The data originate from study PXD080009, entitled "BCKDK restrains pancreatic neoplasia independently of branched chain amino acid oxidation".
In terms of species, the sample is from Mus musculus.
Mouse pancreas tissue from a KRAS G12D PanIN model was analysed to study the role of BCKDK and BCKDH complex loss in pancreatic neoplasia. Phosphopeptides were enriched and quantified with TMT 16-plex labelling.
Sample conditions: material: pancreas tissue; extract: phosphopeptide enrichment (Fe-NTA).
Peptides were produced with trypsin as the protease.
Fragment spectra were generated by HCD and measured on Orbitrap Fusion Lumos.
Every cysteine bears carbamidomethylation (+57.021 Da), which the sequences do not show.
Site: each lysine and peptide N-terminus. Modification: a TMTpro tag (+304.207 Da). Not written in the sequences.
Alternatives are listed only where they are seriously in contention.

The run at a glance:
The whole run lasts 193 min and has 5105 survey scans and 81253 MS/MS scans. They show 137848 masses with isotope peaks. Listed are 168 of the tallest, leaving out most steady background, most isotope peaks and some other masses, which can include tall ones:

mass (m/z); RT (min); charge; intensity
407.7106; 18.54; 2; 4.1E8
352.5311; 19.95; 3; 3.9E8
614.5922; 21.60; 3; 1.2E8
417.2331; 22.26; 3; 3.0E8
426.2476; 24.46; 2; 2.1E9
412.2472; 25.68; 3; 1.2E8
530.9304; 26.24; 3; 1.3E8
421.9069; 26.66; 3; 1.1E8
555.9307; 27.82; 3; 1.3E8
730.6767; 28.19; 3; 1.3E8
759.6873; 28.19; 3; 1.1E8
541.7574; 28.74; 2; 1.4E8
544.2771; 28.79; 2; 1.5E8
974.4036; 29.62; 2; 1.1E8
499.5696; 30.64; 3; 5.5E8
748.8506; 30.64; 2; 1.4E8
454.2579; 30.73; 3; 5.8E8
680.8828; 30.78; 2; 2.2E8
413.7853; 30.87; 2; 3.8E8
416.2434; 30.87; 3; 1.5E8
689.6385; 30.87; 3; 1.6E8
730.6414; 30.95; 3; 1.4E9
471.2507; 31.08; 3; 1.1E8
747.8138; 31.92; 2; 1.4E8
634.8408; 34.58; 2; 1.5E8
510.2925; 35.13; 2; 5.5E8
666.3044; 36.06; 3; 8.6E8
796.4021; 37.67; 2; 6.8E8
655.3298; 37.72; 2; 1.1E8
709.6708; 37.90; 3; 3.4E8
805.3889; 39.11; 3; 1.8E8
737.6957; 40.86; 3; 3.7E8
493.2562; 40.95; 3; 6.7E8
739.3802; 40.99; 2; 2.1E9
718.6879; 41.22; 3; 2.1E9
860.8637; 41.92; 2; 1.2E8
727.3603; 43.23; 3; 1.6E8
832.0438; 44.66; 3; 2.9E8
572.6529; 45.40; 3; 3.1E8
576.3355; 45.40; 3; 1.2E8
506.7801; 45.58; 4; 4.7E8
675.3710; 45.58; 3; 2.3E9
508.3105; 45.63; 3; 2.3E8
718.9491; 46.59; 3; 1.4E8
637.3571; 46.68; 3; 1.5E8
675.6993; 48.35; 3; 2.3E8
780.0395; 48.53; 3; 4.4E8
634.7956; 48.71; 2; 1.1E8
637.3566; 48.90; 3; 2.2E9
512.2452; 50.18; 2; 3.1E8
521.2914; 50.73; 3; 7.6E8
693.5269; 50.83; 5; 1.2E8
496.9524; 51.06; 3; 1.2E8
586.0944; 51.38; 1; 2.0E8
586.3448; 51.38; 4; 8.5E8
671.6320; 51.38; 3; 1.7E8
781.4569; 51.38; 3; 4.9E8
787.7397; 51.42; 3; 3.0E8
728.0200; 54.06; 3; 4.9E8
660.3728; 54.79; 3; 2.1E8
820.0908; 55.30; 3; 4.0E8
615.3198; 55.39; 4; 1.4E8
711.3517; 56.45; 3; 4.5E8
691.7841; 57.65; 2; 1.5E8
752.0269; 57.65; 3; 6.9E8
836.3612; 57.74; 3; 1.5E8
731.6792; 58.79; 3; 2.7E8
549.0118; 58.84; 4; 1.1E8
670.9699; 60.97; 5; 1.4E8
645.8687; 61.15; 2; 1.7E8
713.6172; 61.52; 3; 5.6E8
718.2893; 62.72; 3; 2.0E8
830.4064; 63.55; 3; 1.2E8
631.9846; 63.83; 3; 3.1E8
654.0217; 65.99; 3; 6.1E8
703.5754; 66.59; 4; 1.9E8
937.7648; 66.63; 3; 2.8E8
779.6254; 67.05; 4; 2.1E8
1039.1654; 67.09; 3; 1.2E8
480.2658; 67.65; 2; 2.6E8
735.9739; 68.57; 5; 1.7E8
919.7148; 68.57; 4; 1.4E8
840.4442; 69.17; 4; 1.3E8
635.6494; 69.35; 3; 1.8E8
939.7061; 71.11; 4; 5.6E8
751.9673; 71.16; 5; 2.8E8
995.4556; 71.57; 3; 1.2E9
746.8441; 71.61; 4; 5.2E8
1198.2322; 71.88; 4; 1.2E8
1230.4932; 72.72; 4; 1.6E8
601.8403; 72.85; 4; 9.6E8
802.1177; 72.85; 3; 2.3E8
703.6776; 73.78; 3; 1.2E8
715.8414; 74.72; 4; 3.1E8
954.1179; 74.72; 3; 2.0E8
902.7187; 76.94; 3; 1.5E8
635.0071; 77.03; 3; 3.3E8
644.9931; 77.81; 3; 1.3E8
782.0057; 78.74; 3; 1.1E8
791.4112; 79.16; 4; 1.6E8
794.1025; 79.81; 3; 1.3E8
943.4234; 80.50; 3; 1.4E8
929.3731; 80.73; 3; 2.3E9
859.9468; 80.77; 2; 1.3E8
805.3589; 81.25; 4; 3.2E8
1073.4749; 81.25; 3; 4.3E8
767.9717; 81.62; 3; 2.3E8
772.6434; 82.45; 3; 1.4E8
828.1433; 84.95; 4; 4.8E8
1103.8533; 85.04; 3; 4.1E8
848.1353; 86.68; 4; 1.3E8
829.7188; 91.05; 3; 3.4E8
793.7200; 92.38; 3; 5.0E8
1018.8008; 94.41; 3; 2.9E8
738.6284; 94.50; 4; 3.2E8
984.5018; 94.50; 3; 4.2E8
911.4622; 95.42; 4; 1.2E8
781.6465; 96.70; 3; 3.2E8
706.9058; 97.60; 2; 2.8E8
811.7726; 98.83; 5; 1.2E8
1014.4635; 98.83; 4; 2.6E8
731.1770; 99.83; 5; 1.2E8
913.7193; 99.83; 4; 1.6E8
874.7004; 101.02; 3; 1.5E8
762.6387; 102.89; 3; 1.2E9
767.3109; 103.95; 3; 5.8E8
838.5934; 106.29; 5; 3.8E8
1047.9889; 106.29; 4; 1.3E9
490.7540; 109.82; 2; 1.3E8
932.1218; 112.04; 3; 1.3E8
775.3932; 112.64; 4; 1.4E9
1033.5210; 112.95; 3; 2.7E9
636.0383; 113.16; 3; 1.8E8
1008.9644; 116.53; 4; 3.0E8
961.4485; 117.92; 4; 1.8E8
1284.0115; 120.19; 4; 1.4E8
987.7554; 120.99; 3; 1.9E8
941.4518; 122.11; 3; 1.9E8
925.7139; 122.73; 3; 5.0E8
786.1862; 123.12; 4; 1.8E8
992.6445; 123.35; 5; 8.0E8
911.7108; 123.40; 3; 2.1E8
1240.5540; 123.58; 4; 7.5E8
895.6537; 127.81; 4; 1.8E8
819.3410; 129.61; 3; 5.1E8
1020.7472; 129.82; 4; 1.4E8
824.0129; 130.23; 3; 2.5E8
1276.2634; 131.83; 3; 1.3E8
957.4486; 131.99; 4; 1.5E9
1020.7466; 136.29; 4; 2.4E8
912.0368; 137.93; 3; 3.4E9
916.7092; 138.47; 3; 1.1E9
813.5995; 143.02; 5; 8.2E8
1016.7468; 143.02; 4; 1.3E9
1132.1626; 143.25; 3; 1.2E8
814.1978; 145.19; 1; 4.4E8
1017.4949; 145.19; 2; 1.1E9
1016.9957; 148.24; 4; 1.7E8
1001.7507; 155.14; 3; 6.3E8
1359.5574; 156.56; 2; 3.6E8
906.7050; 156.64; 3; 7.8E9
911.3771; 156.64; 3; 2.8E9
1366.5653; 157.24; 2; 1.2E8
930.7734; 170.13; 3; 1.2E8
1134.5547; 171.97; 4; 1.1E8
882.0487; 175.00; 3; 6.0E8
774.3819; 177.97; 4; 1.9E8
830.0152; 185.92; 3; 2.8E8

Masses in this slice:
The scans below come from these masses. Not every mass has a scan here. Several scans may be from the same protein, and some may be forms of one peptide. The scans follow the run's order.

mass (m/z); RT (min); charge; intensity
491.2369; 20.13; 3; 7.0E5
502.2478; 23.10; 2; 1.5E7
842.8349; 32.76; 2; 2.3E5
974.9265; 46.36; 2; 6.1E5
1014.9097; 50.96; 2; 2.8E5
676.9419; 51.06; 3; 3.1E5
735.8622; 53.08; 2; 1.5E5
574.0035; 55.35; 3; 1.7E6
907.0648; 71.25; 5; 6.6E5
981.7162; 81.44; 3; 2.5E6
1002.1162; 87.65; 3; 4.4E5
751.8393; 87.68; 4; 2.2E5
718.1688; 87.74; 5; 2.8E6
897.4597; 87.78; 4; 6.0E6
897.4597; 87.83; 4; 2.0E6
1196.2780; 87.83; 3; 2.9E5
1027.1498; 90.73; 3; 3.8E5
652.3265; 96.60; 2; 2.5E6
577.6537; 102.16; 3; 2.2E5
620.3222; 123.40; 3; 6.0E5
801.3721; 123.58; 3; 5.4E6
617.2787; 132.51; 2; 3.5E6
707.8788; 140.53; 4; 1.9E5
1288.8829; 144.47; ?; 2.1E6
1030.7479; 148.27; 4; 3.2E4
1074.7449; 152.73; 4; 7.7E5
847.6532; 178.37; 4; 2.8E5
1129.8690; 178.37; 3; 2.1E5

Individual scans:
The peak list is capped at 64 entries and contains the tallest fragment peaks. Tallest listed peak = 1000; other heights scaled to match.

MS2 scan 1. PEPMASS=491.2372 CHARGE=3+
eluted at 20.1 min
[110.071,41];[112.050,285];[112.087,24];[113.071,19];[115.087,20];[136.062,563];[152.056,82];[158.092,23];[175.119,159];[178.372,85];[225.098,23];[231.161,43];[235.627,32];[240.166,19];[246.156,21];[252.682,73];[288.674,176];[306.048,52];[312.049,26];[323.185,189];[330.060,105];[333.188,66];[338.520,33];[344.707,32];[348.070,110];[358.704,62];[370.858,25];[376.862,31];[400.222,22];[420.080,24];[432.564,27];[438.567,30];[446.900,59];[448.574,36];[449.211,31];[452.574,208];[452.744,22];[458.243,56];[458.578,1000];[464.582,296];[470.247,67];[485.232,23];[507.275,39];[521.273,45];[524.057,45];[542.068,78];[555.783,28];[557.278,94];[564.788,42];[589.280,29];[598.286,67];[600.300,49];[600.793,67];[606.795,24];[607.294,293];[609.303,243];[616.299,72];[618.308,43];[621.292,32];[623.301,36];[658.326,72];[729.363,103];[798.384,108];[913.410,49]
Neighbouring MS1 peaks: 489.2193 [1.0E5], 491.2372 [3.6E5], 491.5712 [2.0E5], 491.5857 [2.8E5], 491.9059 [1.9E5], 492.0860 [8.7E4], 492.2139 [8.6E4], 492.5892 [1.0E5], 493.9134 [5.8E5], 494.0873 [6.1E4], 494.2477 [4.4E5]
Peak assignments: 458.578 is parent-H3PO4+++, 323.185 is b3-H3PO4++, 288.674 is b2++, 175.119 is y1, 798.384 is y8-H3PO4, 729.363 is y7, 557.278 is y5, 658.326 is y6, 470.247 is y4, 333.188 is y3, 358.704 is b4-H3PO4++, 913.410 is y9-H3PO4, 521.273 is b7-H3PO4++, 231.161 is b1++, 564.788 is b8-H3PO4++, 110.071 is imm H, 235.627 is y4++, 449.211 is b5-H2O++, 112.087 is imm R-NH3, 485.232 is parent-H2O+++, 225.098 is SH internal, 158.092 is y1-NH3, 452.744 is b6-H3PO4++, 246.156 is y2
Peptide: RDS[Phospho]ATSHSAR
ID confidence: high
Protein: E3 ubiquitin-protein ligase TRIM65 (Trim65, Q8BFW4)

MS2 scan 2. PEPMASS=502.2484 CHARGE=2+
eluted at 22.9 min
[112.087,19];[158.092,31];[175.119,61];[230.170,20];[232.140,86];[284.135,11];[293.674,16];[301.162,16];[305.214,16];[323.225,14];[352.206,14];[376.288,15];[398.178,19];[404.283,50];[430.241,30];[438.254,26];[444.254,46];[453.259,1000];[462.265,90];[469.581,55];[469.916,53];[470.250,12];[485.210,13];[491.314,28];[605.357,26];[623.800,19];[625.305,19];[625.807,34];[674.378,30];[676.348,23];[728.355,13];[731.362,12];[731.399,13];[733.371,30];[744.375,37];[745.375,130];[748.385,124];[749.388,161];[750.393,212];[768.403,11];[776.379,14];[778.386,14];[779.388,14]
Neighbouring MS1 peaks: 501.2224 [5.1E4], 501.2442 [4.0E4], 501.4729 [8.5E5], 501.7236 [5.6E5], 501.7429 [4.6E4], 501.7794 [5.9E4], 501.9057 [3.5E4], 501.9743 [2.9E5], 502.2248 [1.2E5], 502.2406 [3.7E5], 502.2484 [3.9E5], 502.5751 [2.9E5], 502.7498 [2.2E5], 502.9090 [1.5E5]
Peak assignments: 453.259 is parent-H3PO4++, 232.140 is y2, 175.119 is y1, 404.283 is b1, 158.092 is y1-NH3, 674.378 is b5-H3PO4, 491.314 is b2, 605.357 is b4, 112.087 is imm R-NH3, 301.162 is y3-H3PO4, 305.214 is cleaved tag, 376.288 is a1, 731.399 is b6-H3PO4
Peptide: VSGGS[Phospho]GR
ID confidence: high
Protein: Protein virilizer homolog (Virma, A2AIV2)

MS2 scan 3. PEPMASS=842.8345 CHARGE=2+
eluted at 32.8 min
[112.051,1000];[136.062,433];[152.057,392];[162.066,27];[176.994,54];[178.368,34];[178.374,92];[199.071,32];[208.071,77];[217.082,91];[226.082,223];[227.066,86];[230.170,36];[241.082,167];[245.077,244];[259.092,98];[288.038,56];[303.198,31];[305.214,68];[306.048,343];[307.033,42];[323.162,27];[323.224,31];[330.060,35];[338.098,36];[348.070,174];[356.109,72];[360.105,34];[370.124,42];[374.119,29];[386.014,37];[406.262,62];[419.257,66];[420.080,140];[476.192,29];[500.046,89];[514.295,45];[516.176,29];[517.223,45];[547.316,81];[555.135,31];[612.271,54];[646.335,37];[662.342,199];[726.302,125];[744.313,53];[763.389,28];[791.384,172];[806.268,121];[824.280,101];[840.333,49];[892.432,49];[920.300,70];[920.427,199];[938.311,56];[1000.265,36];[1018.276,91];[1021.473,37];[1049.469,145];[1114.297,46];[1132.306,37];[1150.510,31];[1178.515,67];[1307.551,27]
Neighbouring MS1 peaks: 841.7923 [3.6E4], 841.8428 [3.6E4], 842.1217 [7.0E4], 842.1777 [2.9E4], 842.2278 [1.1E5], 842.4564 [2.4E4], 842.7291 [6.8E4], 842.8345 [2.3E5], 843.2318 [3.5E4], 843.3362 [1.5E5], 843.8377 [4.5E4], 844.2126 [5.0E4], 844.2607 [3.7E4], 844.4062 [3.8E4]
Peak assignments: 245.077 is y2-H2O, 662.342 is b3, 920.427 is b5, 791.384 is b4, 1049.469 is b6, 547.316 is b2, 305.214 is cleaved tag, 1178.515 is b7, 419.257 is b1, 892.432 is a5, 1021.473 is a6, 360.105 is y3-H2O, 1150.510 is a7, 763.389 is a4, 1307.551 is b8
Peptide: NQDEEEEEDED
ID confidence: high
Protein: Large ribosomal subunit protein eL22 (Rpl22, P67984)

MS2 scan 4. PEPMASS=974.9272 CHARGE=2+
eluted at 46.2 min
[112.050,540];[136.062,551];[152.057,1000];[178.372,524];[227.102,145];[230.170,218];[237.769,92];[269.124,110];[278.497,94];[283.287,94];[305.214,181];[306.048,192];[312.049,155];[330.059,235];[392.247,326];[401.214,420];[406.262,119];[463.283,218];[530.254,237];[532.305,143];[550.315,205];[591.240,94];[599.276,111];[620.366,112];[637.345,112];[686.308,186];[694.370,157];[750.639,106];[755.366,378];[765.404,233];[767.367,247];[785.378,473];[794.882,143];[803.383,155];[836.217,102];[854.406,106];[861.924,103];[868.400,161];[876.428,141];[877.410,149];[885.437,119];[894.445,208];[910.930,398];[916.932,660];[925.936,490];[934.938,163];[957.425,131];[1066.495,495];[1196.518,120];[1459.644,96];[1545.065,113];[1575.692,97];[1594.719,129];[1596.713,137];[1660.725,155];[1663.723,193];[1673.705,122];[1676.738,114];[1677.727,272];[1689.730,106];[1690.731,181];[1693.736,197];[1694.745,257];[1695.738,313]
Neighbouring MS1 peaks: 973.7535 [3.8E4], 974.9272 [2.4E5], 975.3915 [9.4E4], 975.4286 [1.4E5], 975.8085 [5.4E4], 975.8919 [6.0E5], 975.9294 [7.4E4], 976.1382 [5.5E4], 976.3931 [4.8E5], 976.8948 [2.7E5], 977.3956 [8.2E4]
Peak assignments: 1066.495 is b9, 925.936 is parent-H3PO4++, 785.378 is y7-H3PO4, 401.214 is y3, 392.247 is b1, 530.254 is y4, 765.404 is b6, 463.283 is b2, 894.445 is b7, 550.315 is b3, 686.308 is y6-H3PO4, 305.214 is cleaved tag, 868.400 is b15-H3PO4++, 694.370 is b5, 227.102 is y2-H2O, 532.305 is b3-H2O, 876.428 is b7-H2O, 957.425 is y9-H3PO4, 637.345 is b4, 599.276 is y5-H3PO4
Peptide: SASSGAEGDVSS[Phospho]EREP
ID confidence: medium
Runners-up: SASSGAEGDVS[Phospho]SEREP (very low)
Protein: D-aminoacyl-tRNA deacylase 1 (Dtd1, Q9DD18)

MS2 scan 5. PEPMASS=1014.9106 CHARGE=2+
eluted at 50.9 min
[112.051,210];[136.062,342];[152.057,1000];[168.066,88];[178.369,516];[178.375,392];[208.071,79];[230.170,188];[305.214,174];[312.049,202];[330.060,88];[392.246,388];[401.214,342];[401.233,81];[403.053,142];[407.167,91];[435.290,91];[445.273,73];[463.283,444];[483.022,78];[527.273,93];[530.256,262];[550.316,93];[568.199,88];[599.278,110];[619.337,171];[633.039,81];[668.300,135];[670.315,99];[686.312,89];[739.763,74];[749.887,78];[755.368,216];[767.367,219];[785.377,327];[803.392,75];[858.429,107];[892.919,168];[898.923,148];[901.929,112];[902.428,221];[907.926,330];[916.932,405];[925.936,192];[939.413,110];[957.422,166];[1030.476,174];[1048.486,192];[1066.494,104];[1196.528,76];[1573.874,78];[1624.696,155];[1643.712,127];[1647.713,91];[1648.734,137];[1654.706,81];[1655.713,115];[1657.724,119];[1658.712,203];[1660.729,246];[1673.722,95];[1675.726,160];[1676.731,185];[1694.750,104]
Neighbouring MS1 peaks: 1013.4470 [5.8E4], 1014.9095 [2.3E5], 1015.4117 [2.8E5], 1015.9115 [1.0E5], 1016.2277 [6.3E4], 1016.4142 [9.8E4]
Peak assignments: 463.283 is b2, 392.246 is b1, 401.214 is y3, 785.377 is y7-H3PO4, 530.256 is y4, 1048.486 is b9-H3PO4, 305.214 is cleaved tag, 619.337 is b4-H3PO4, 957.422 is y9-H3PO4, 599.278 is y5-H3PO4, 550.316 is b3, 435.290 is a2, 686.312 is y6-H3PO4, 445.273 is b2-H2O
Peptide: SASS[Phospho]GAEGDVSS[Phospho]EREP
ID confidence: fairly high
Runners-up: SASS[Phospho]GAEGDVS[Phospho]SEREP (very low)
Protein: D-aminoacyl-tRNA deacylase 1 (Dtd1, Q9DD18)

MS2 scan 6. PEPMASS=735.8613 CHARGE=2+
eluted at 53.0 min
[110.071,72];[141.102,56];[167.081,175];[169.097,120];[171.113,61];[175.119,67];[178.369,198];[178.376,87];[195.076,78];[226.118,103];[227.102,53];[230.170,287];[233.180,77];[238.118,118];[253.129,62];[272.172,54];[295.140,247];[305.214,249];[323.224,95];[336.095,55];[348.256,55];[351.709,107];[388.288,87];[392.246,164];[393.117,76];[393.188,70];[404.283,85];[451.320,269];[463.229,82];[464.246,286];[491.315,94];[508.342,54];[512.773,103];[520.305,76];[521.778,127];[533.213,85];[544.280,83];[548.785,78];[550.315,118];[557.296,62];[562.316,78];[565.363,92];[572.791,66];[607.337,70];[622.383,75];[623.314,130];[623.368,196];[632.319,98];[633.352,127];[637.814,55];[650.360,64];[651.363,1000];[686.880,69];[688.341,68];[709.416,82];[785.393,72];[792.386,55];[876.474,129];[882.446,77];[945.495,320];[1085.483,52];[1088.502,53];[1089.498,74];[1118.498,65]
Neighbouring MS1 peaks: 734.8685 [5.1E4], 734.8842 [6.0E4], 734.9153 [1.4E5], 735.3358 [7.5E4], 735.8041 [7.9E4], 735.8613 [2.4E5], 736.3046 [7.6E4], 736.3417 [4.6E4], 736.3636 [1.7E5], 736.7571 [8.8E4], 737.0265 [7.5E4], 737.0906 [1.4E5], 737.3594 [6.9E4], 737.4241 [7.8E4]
Peak assignments: nothing assigned
Peptide: no peptide assigned

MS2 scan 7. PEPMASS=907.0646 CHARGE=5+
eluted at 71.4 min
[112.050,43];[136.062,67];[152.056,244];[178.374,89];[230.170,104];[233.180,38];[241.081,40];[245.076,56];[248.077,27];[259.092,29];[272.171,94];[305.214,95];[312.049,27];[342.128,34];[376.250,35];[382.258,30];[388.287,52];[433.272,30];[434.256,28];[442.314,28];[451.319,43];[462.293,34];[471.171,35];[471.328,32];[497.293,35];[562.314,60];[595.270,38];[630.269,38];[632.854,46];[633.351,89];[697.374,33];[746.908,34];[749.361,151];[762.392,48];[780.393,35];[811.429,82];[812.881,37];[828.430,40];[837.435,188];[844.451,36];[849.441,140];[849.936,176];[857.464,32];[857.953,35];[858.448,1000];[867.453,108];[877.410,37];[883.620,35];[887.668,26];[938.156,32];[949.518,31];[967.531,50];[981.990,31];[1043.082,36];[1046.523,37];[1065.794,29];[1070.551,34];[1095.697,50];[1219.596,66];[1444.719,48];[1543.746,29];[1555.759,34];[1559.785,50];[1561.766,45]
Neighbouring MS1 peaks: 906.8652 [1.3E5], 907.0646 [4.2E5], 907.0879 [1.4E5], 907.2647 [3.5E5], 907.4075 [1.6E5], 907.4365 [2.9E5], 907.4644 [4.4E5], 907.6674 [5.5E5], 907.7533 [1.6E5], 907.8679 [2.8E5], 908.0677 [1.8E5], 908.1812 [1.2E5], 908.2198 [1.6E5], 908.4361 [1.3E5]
Peak assignments: nothing assigned
Peptide: no peptide assigned

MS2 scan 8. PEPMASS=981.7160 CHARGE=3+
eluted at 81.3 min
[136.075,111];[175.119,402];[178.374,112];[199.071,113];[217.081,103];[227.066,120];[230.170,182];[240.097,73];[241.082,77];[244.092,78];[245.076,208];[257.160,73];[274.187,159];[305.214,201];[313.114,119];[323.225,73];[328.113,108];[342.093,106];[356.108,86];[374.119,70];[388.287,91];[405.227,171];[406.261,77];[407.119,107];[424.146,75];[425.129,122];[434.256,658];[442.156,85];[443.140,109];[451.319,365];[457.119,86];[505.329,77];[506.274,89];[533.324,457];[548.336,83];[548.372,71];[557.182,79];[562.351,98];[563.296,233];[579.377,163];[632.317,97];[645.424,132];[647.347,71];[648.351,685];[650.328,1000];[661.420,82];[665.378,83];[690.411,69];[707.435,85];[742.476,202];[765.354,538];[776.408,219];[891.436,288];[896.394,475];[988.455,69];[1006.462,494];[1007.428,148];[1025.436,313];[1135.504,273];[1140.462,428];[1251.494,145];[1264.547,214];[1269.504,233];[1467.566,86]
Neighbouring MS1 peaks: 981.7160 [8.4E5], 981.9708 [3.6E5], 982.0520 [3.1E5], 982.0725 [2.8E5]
Peak assignments: 650.328 is y6, 648.351 is b3, 434.256 is b1, 765.354 is y7, 1006.462 is b6, 896.394 is y8, 533.324 is b2, 1140.462 is y10, 175.119 is y1, 1025.436 is y9, 891.436 is b5, 1135.504 is b7, 563.296 is y5, 1269.504 is y11, 776.408 is b4, 1264.547 is b8, 245.076 is DE internal, 305.214 is cleaved tag, 405.227 is y3, 274.187 is y2, 1007.428 is y9-H2O, 1251.494 is y11-H2O, 227.066 is DE-H2O internal, 217.081 is DE-CO internal, 632.317 is y6-H2O, 506.274 is y4, 356.108 is DEE-H2O internal, 1467.566 is y13-H3PO4, 244.092 is DQ internal, 505.329 is a2, 406.261 is a1, 257.160 is y2-NH3, 374.119 is DEE internal, 988.455 is b6-H2O
Peptide: EVDQDDEENS[Phospho]EEDEMDSGTMVR
ID confidence: high
Protein: Serine/threonine-protein kinase 4 (Stk4, Q9JI11)

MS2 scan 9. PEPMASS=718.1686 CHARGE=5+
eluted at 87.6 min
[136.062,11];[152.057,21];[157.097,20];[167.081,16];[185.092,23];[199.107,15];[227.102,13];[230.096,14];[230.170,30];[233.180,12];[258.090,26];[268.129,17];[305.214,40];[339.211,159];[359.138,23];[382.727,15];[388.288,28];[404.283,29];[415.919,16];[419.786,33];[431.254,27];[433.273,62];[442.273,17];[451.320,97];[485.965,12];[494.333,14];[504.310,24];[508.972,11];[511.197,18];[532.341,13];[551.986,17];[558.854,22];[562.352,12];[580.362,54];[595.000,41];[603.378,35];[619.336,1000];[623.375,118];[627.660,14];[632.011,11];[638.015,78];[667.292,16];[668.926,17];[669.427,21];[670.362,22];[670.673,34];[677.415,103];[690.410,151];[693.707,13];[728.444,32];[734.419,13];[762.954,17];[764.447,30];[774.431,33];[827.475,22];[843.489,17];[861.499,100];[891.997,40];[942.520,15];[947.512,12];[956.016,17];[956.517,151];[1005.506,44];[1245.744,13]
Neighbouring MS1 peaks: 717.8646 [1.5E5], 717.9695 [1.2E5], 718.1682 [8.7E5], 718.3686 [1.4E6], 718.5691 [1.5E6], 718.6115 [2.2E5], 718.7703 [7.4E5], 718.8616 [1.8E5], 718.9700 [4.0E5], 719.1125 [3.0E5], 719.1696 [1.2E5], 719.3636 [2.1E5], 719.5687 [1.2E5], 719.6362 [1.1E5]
Peak assignments: 339.211 is y3++, 956.517 is b11-H3PO4++, 623.375 is b5++, 677.415 is y3, 861.499 is y5, 451.320 is y1, 580.362 is y2, 1005.506 is b11++, 305.214 is cleaved tag, 891.997 is b10-H3PO4++, 670.673 is b11+++, 728.444 is b7++, 764.447 is y4, 431.254 is y5++, 359.138 is PCT internal, 827.475 is b9-H3PO4++, 558.854 is b4++, 442.273 is b1, 762.954 is b8-H3PO4++, 843.489 is y5-H2O, 415.919 is b5+++, 382.727 is y4++, 627.660 is b10+++, 494.333 is b3++, 1245.744 is b5, 562.352 is y2-H2O, 485.965 is b7+++
Peptide: HIKEEPLS[Phospho]EEEPCTSTAVPSPEK
ID confidence: high
Protein: Nucleolar protein 58 (Nop58, Q6DFW4)

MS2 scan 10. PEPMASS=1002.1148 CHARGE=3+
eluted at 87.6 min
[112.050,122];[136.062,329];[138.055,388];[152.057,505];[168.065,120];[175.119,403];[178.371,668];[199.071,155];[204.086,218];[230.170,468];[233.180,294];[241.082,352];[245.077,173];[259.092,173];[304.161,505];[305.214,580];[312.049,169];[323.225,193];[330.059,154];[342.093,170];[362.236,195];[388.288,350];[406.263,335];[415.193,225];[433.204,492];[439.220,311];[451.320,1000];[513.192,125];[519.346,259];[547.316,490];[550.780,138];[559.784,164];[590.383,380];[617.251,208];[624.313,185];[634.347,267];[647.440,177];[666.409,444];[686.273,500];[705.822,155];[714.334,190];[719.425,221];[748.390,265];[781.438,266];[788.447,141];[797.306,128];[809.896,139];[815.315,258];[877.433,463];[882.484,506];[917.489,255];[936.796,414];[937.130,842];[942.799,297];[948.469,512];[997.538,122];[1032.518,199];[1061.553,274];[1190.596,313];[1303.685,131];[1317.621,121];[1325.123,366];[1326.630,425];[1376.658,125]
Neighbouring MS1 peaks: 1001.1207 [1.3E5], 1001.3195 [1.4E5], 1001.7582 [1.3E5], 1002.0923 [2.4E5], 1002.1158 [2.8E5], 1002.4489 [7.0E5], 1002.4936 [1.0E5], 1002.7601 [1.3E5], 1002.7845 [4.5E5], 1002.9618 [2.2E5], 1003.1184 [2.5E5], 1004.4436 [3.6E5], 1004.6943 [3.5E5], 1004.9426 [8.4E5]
Peak assignments: 305.214 is cleaved tag, 948.469 is b7, 304.161 is y2, 433.204 is y3, 547.316 is b3, 877.433 is b6, 175.119 is y1, 1190.596 is b9, 1061.553 is b8, 634.347 is b4, 748.390 is b5, 415.193 is y3-H2O, 617.251 is y5-H3PO4, 362.236 is b1, 1303.685 is b10, 997.538 is b13++
Peptide: GGQSNEALELEEKES[Phospho]S[Phospho]DEER
ID confidence: high
Protein: Small integral membrane protein 24 (Smim24, Q0VG18)

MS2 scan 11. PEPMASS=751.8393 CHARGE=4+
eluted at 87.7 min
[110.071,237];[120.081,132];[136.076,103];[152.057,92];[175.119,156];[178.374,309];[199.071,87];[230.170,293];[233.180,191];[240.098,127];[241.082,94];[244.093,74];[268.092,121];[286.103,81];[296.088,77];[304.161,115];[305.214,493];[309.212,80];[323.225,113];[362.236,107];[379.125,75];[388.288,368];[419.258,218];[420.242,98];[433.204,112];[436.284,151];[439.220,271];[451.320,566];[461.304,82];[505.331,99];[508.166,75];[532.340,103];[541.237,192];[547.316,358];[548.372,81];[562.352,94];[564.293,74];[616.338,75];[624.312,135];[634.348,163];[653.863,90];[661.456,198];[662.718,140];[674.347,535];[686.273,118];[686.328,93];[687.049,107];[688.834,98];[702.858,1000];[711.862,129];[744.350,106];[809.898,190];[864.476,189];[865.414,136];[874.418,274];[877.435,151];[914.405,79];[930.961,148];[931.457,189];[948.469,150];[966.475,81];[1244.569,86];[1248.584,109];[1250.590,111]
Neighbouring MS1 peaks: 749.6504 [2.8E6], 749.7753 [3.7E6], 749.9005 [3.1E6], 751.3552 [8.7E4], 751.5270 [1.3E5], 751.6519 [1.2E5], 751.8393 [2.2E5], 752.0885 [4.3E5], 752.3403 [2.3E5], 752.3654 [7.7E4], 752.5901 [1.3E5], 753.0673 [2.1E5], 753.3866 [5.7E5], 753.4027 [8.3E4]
Same neutral mass as scan 10, at another charge and at about the same time. The peaks in common include scan 10's b1, b3, b4, b6, b7, y1, y2 and y3.
Peak assignments: 305.214 is cleaved tag, 547.316 is b3, 419.258 is b2, 634.348 is b4, 175.119 is y1, 877.435 is b6, 948.469 is b7, 304.161 is y2, 433.204 is y3, 362.236 is b1, 616.338 is b4-H2O
Peptide: GGQSNEALELEEKES[Phospho]S[Phospho]DEER
ID confidence: fairly high
Protein: Small integral membrane protein 24 (Smim24, Q0VG18)

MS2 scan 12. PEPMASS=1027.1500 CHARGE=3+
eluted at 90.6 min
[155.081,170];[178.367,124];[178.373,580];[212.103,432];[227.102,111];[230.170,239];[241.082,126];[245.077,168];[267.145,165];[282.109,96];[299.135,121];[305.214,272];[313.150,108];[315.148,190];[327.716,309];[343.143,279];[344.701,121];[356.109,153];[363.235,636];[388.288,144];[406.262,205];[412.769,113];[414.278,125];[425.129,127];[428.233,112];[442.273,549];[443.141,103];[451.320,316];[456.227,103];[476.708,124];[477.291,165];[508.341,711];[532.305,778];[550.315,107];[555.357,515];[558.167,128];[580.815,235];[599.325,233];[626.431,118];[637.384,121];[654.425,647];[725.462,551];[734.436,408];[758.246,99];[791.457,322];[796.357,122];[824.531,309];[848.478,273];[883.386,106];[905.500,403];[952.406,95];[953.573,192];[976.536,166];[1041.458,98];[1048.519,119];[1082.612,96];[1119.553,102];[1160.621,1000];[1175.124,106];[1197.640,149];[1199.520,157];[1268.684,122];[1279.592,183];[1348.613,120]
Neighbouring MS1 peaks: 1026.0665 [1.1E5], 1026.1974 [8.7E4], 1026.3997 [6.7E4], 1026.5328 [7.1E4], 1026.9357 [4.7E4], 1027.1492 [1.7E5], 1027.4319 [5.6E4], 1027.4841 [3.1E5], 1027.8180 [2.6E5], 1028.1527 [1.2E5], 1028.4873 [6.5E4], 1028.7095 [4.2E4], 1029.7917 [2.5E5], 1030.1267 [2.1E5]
Peak assignments: 1160.621 is y10, 532.305 is b3-H3PO4, 508.341 is y2, 212.103 is PGG internal, 734.436 is y4, 905.500 is y7, 791.457 is y5, 451.320 is y1, 343.143 is PGGM internal, 848.478 is y6, 305.214 is cleaved tag, 580.815 is y10++, 406.262 is b1, 1279.592 is b11-H3PO4, 976.536 is y8, 1199.520 is b10-H2O, 796.357 is b5-H2O, 299.135 is SPGG internal, 637.384 is y3, 1048.519 is b9-H3PO4, 313.150 is PSAG internal, 883.386 is b6-H2O, 456.227 is PGGML internal, 1119.553 is b10-H3PO4, 1041.458 is b8-H2O
Peptide: TGS[Phospho]PSSSASACSPGGMLPSAGGGPEGK
ID confidence: medium
Runners-up: TGSPS[Phospho]SSASACSPGGMLPSAGGGPEGK (very low); TGSPSS[Phospho]SASACSPGGMLPSAGGGPEGK (very low)
Protein: Zinc finger protein 503 (Znf503, Q7TMA2)

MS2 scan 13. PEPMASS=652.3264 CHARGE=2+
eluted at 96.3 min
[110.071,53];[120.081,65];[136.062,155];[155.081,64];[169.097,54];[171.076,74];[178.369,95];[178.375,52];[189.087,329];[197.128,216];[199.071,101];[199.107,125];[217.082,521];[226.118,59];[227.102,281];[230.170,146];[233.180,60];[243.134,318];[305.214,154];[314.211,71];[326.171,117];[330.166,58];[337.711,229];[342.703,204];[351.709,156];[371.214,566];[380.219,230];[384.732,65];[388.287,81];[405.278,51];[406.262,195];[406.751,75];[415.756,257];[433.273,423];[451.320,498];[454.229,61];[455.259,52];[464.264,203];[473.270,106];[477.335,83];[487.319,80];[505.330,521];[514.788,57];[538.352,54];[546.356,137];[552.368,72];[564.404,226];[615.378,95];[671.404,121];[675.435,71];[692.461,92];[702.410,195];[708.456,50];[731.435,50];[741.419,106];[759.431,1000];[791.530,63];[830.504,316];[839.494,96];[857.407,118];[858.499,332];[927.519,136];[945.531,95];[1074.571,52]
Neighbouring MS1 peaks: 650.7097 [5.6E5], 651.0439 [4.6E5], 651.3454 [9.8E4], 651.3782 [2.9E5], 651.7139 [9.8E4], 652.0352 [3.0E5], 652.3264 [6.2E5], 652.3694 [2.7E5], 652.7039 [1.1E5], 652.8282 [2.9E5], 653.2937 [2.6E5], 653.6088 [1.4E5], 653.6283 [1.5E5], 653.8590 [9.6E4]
Peak assignments: 759.431 is b5-H3PO4, 433.273 is b1, 858.499 is b6-H3PO4, 243.134 is y2-H2O, 702.410 is b4-H3PO4, 305.214 is cleaved tag, 546.356 is b2, 857.407 is b5, 615.378 is b3-H3PO4, 945.531 is b7-H3PO4, 330.166 is y3-H2O, 1074.571 is b8-H3PO4, 405.278 is a1
Peptide: QLS[Phospho]SGVSEI
ID confidence: medium
Runners-up: QLSS[Phospho]GVSEI (very low)
Protein: Heat shock protein beta-1 (Hspb1, P14602)

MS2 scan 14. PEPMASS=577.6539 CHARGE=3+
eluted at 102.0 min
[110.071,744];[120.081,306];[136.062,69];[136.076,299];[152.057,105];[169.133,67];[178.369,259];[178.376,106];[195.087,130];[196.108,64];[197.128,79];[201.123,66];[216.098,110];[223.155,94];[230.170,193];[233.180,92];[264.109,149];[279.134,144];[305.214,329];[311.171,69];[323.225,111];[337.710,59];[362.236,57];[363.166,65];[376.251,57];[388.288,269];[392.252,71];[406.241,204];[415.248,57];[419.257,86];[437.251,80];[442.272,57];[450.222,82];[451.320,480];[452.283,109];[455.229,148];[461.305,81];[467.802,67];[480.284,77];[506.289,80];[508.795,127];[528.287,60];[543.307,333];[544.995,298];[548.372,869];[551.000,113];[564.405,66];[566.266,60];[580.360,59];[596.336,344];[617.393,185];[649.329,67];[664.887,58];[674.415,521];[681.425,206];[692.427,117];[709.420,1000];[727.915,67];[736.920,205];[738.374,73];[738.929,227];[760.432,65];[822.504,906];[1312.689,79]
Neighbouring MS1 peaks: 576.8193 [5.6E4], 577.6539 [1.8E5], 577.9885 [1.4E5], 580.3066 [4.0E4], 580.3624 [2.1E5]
Peak assignments: 709.420 is b4, 822.504 is b5, 548.372 is y2, 110.071 is imm H, 674.415 is y4-H3PO4, 451.320 is y1, 596.336 is b3, 543.307 is b8-H3PO4++, 305.214 is cleaved tag, 120.081 is imm F, 544.995 is parent-H3PO4+++, 681.425 is a4, 406.241 is y5-H3PO4++, 617.393 is y3-H3PO4, 455.229 is y5++, 195.087 is HG internal, 508.795 is b7++, 452.283 is b1, 480.284 is b6++, 337.710 is y4-H3PO4++
Peptide: FSGLLHGS[Phospho]PK
ID confidence: high
Protein: Proline-serine-threonine phosphatase-interacting protein 1 (Pstpip1, P97814)

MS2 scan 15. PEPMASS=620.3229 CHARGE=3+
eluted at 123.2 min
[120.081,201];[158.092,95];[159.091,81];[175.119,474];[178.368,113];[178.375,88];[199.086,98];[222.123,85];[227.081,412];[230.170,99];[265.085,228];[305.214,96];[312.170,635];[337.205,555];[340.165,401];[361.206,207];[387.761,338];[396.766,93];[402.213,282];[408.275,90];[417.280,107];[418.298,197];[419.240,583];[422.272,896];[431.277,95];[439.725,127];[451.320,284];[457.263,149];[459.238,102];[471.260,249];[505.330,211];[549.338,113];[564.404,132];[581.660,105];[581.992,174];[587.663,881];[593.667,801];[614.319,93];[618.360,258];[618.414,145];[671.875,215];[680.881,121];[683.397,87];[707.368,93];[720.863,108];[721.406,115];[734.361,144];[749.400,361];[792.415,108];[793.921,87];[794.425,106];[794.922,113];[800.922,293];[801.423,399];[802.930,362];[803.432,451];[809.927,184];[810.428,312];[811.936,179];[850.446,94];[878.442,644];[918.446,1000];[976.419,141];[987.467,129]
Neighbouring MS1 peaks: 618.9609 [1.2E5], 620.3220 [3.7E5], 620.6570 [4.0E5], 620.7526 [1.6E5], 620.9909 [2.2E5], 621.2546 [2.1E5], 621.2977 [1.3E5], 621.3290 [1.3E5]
Peak assignments: 918.446 is y7, 422.272 is b5-H3PO4++, 587.663 is parent-H3PO4+++, 419.240 is y3, 175.119 is y1, 387.761 is b4++, 402.213 is y3-NH3, 471.260 is b5++, 671.875 is b9-H3PO4++, 505.330 is b2, 120.081 is imm F, 618.414 is b3, 734.361 is y5, 987.467 is y8-H3PO4, 720.863 is b9++, 305.214 is cleaved tag, 158.092 is y1-NH3, 614.319 is parent-H2O+++, 159.091 is imm W
Peptide: SLLRS[Phospho]PSWEPFR
ID confidence: high
Protein: Heat shock protein beta-1 (Hspb1, P14602)

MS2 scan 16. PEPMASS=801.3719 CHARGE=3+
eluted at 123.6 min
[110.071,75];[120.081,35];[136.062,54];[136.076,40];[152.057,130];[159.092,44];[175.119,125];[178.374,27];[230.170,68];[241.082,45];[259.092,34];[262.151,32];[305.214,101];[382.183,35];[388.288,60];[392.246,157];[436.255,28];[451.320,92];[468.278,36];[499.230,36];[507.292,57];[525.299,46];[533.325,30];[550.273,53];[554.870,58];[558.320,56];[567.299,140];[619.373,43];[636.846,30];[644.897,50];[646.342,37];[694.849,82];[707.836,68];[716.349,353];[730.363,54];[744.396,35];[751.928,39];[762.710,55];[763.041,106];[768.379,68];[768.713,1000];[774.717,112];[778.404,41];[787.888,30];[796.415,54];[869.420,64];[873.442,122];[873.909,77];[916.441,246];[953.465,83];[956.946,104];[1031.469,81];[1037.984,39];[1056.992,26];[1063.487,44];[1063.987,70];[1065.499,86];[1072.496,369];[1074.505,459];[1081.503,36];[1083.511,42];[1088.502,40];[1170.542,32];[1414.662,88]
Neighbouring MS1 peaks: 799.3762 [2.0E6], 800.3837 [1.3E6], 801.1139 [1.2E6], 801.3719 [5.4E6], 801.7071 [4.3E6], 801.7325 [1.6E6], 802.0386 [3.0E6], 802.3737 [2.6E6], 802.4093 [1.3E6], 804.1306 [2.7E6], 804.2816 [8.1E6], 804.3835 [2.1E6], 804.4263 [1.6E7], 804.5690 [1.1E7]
Peak assignments: 768.713 is parent-H3PO4+++, 716.349 is y11++, 916.441 is y7, 392.246 is b1, 567.299 is y5, 175.119 is y1, 873.442 is b5-H3PO4, 956.946 is y15-H3PO4++, 305.214 is cleaved tag, 1414.662 is y11-NH3, 953.465 is b13-H3PO4++, 694.849 is b9-H3PO4++, 1031.469 is y8, 873.909 is y13++, 110.071 is imm H, 707.836 is y11-NH3++, 869.420 is b11-H3PO4++, 558.320 is b3-H3PO4, 730.363 is y6, 550.273 is y5-NH3, 159.092 is imm W, 136.076 is imm Y, 120.081 is imm F, 744.396 is b4-H3PO4, 382.183 is y3-NH3, 1170.542 is y9-NH3, 262.151 is y2, 787.888 is b10-H3PO4++
Peptide: SPS[Phospho]WEPFRDWYPAHSR
ID confidence: high
Protein: Heat shock protein beta-1 (Hspb1, P14602)

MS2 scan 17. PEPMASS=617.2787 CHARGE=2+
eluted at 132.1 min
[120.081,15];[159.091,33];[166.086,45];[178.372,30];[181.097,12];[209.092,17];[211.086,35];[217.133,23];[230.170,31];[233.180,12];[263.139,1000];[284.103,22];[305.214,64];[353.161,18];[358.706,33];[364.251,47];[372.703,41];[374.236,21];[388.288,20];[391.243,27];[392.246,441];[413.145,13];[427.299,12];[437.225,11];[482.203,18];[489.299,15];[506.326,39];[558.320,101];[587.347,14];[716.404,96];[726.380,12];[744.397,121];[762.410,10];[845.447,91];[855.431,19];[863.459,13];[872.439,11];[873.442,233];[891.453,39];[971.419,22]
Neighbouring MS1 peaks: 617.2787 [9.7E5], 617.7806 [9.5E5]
Peak assignments: 263.139 is y2, 392.246 is b1, 873.442 is b5-H3PO4, 744.397 is b4-H3PO4, 558.320 is b3-H3PO4, 305.214 is cleaved tag, 364.251 is a1, 166.086 is y1, 159.091 is imm W, 971.419 is b5, 120.081 is imm F, 489.299 is b2
Peptide: SPS[Phospho]WEPF
ID confidence: high
Protein: Heat shock protein beta-1 (Hspb1, P14602)

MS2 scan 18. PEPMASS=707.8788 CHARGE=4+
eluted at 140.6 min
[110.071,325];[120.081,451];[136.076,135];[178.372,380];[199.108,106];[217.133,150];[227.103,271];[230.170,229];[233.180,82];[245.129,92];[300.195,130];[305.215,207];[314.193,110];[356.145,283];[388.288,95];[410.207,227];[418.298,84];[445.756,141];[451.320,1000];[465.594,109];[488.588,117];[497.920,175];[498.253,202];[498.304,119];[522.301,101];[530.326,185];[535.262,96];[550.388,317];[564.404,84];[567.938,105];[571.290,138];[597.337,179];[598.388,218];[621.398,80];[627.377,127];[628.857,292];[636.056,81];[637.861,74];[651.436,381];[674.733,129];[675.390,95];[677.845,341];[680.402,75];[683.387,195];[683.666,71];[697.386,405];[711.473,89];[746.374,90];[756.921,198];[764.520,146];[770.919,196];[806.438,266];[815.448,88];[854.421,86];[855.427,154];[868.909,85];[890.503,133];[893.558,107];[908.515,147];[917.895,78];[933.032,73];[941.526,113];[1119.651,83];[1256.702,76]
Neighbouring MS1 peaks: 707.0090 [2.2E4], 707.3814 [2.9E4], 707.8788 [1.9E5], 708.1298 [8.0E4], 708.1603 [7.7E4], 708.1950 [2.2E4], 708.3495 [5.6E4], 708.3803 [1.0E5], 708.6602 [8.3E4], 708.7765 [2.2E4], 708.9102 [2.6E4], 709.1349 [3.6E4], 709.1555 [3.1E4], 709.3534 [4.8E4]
Peak assignments: 451.320 is y1, 120.081 is imm F, 697.386 is b9-H3PO4++, 651.436 is y3, 677.845 is b8++, 110.071 is imm H, 550.388 is y2, 628.857 is b8-H3PO4++, 356.145 is PEE internal, 227.103 is PE internal, 806.438 is b11-H3PO4++, 305.215 is cleaved tag, 498.253 is b9+++ iso1, 770.919 is b10-H3PO4++, 683.387 is parent-H3PO4++++, 497.920 is b9+++, 855.427 is b11++, 764.520 is y4, 571.290 is b6++, 893.558 is y5, 199.108 is PE-CO internal, 522.301 is b6-H3PO4++, 746.374 is b9++, 1119.651 is y7, 1256.702 is b8-H3PO4
Peptide: WRVS[Phospho]LDVNHFAPEELTVK
ID confidence: high
Protein: Heat shock protein beta-1 (Hspb1, P14602)

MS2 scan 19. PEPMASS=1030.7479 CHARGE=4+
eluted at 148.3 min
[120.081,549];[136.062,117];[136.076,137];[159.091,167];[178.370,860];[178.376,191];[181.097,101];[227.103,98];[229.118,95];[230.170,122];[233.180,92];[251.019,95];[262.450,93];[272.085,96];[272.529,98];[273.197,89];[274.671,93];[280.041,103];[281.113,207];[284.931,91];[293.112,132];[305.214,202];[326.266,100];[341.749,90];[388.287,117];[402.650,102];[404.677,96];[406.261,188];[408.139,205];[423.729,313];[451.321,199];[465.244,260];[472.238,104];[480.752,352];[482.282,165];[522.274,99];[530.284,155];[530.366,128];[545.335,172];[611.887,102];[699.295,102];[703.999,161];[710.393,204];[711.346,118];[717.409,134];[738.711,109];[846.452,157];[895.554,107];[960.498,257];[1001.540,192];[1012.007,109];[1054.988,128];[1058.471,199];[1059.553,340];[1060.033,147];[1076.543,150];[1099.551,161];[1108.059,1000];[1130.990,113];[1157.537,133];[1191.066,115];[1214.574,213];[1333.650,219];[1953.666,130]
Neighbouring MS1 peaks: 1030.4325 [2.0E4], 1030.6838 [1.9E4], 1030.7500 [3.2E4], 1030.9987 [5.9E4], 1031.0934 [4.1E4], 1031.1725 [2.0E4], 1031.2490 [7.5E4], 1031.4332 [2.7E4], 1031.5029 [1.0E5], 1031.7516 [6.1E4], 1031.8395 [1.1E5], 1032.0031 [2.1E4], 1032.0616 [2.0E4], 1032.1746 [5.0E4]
Peak assignments: 1108.059 is y16++, 960.498 is b6-H3PO4, 1214.574 is y10, 408.139 is YED internal, 710.393 is y6, 305.214 is cleaved tag, 1058.471 is b6, 1001.540 is PPMKEN internal, 406.261 is b1, 482.282 is y4, 1099.551 is y16-NH3++, 846.452 is b5-H3PO4, 136.076 is imm Y, 717.409 is b4-H3PO4, 1157.537 is b7
Peptide: TLS[Phospho]EENVYEDILDPPMKENPYEDVELHGR
ID confidence: fairly high
Protein: DENN domain-containing protein 2A (Dennd2a, Q8C4S8)

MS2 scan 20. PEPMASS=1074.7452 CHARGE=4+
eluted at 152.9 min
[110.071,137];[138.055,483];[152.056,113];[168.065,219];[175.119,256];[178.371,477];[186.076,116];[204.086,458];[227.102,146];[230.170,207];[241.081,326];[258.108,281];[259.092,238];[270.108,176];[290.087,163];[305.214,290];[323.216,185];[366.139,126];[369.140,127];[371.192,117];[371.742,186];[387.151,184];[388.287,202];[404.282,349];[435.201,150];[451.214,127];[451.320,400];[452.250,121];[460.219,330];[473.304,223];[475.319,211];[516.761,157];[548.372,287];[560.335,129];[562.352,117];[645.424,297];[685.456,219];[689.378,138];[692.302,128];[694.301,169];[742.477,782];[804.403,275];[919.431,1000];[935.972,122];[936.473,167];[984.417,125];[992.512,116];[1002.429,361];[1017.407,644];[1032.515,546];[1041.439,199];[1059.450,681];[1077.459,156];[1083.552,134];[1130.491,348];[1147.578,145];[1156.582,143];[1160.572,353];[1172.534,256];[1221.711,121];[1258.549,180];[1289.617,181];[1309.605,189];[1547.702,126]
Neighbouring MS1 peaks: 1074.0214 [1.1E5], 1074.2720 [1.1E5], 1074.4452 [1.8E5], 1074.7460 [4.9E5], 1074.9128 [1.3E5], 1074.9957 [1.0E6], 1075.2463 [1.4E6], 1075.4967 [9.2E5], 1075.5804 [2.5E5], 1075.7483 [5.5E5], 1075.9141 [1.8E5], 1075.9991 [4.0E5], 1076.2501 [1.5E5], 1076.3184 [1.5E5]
Peak assignments: nothing assigned
Peptide: unassigned

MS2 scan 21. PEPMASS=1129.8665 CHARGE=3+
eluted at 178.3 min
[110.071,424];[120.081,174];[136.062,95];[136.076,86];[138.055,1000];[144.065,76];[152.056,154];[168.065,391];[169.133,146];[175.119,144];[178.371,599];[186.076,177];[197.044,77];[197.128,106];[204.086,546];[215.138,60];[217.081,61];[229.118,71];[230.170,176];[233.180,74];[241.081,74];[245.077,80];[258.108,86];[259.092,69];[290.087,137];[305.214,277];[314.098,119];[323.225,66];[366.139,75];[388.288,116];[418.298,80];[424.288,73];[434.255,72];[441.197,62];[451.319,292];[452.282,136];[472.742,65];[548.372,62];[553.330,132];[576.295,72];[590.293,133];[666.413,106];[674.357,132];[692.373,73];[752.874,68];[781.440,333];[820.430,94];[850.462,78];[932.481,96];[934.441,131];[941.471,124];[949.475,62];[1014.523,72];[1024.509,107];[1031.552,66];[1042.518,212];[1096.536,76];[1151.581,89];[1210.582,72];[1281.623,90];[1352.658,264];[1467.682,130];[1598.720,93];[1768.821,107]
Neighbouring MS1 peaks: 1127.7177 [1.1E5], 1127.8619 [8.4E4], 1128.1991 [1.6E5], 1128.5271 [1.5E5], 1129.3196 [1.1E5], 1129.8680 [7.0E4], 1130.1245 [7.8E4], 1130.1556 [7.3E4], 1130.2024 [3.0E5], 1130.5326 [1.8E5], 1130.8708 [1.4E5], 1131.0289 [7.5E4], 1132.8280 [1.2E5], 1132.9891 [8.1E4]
Peak assignments: 110.071 is imm H, 781.440 is b4, 305.214 is cleaved tag, 1352.658 is y11, 1042.518 is b6, 120.081 is imm F, 175.119 is y1, 452.282 is b1, 590.293 is b7++, 553.330 is b2, 674.357 is y5-H2O, 1467.682 is y12, 941.471 is b5, 1024.509 is b6-H2O, 1768.821 is y15, 666.413 is b3, 820.430 is y6, 1598.720 is y13, 1281.623 is y10, 258.108 is DAA internal, 1096.536 is y8, 424.288 is a1, 692.373 is y5, 1014.523 is a6, 1210.582 is y9, 752.874 is b10++, 949.475 is y7, 441.197 is PVED internal
Peptide: FTLDCTHPVEDGIMDAANFEQFLQER
ID confidence: high
Protein: Large ribosomal subunit protein eL22 (Rpl22, P67984)

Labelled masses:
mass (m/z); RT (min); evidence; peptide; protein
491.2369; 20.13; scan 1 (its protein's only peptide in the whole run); RDS[Phospho]ATSHSAR; Trim65 (rests on one peptide)
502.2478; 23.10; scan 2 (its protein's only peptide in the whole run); VSGGS[Phospho]GR; Virma (rests on one peptide)
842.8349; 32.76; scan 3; NQDEEEEEDED; Rpl22
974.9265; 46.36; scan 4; SASSGAEGDVSS[Phospho]EREP (site uncertain); Dtd1
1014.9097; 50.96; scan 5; SASS[Phospho]GAEGDVSS[Phospho]EREP (site uncertain); Dtd1
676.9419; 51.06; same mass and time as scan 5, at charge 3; SASS[Phospho]GAEGDVSS[Phospho]EREP (site uncertain); Dtd1
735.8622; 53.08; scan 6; not assigned; -
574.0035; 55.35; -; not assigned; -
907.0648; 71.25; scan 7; not assigned; -
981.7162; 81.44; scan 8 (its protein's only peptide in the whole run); EVDQDDEENS[Phospho]EEDEMDSGTMVR; Stk4 (rests on one peptide)
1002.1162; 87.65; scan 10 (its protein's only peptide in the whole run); GGQSNEALELEEKES[Phospho]S[Phospho]DEER; Smim24 (rests on one peptide)
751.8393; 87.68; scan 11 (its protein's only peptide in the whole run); GGQSNEALELEEKES[Phospho]S[Phospho]DEER; Smim24 (rests on one peptide)
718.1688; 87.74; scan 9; HIKEEPLS[Phospho]EEEPCTSTAVPSPEK; Nop58
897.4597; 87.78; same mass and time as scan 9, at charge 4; HIKEEPLS[Phospho]EEEPCTSTAVPSPEK; Nop58
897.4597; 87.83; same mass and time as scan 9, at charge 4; HIKEEPLS[Phospho]EEEPCTSTAVPSPEK; Nop58
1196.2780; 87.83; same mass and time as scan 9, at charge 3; HIKEEPLS[Phospho]EEEPCTSTAVPSPEK; Nop58
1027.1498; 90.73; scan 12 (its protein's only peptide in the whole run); TGS[Phospho]PSSSASACSPGGMLPSAGGGPEGK (site uncertain); Znf503 (rests on one peptide)
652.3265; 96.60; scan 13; QLS[Phospho]SGVSEI (site uncertain); Hspb1
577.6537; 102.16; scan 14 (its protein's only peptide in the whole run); FSGLLHGS[Phospho]PK; Pstpip1 (rests on one peptide)
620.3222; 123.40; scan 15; SLLRS[Phospho]PSWEPFR; Hspb1
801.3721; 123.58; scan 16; SPS[Phospho]WEPFRDWYPAHSR; Hspb1
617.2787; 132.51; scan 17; SPS[Phospho]WEPF; Hspb1
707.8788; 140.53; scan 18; WRVS[Phospho]LDVNHFAPEELTVK; Hspb1
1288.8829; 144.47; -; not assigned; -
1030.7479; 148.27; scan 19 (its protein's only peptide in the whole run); TLS[Phospho]EENVYEDILDPPMKENPYEDVELHGR; Dennd2a (rests on one peptide)
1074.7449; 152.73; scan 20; not assigned; -
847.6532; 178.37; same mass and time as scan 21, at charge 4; FTLDCTHPVEDGIMDAANFEQFLQER; Rpl22
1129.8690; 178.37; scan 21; FTLDCTHPVEDGIMDAANFEQFLQER; Rpl22

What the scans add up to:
- Scans 3 and 21: 2 peptides of Large ribosomal subunit protein eL22 (Rpl22, P67984). These scans cover residues 21-46 and 118-128 of its 128 residues.
- Scans 13, 15, 16, 17 and 18: 5 peptides of Heat shock protein beta-1 (Hspb1, P14602). These scans cover residues 9-28, 84-92 and 99-116 of its 209 residues.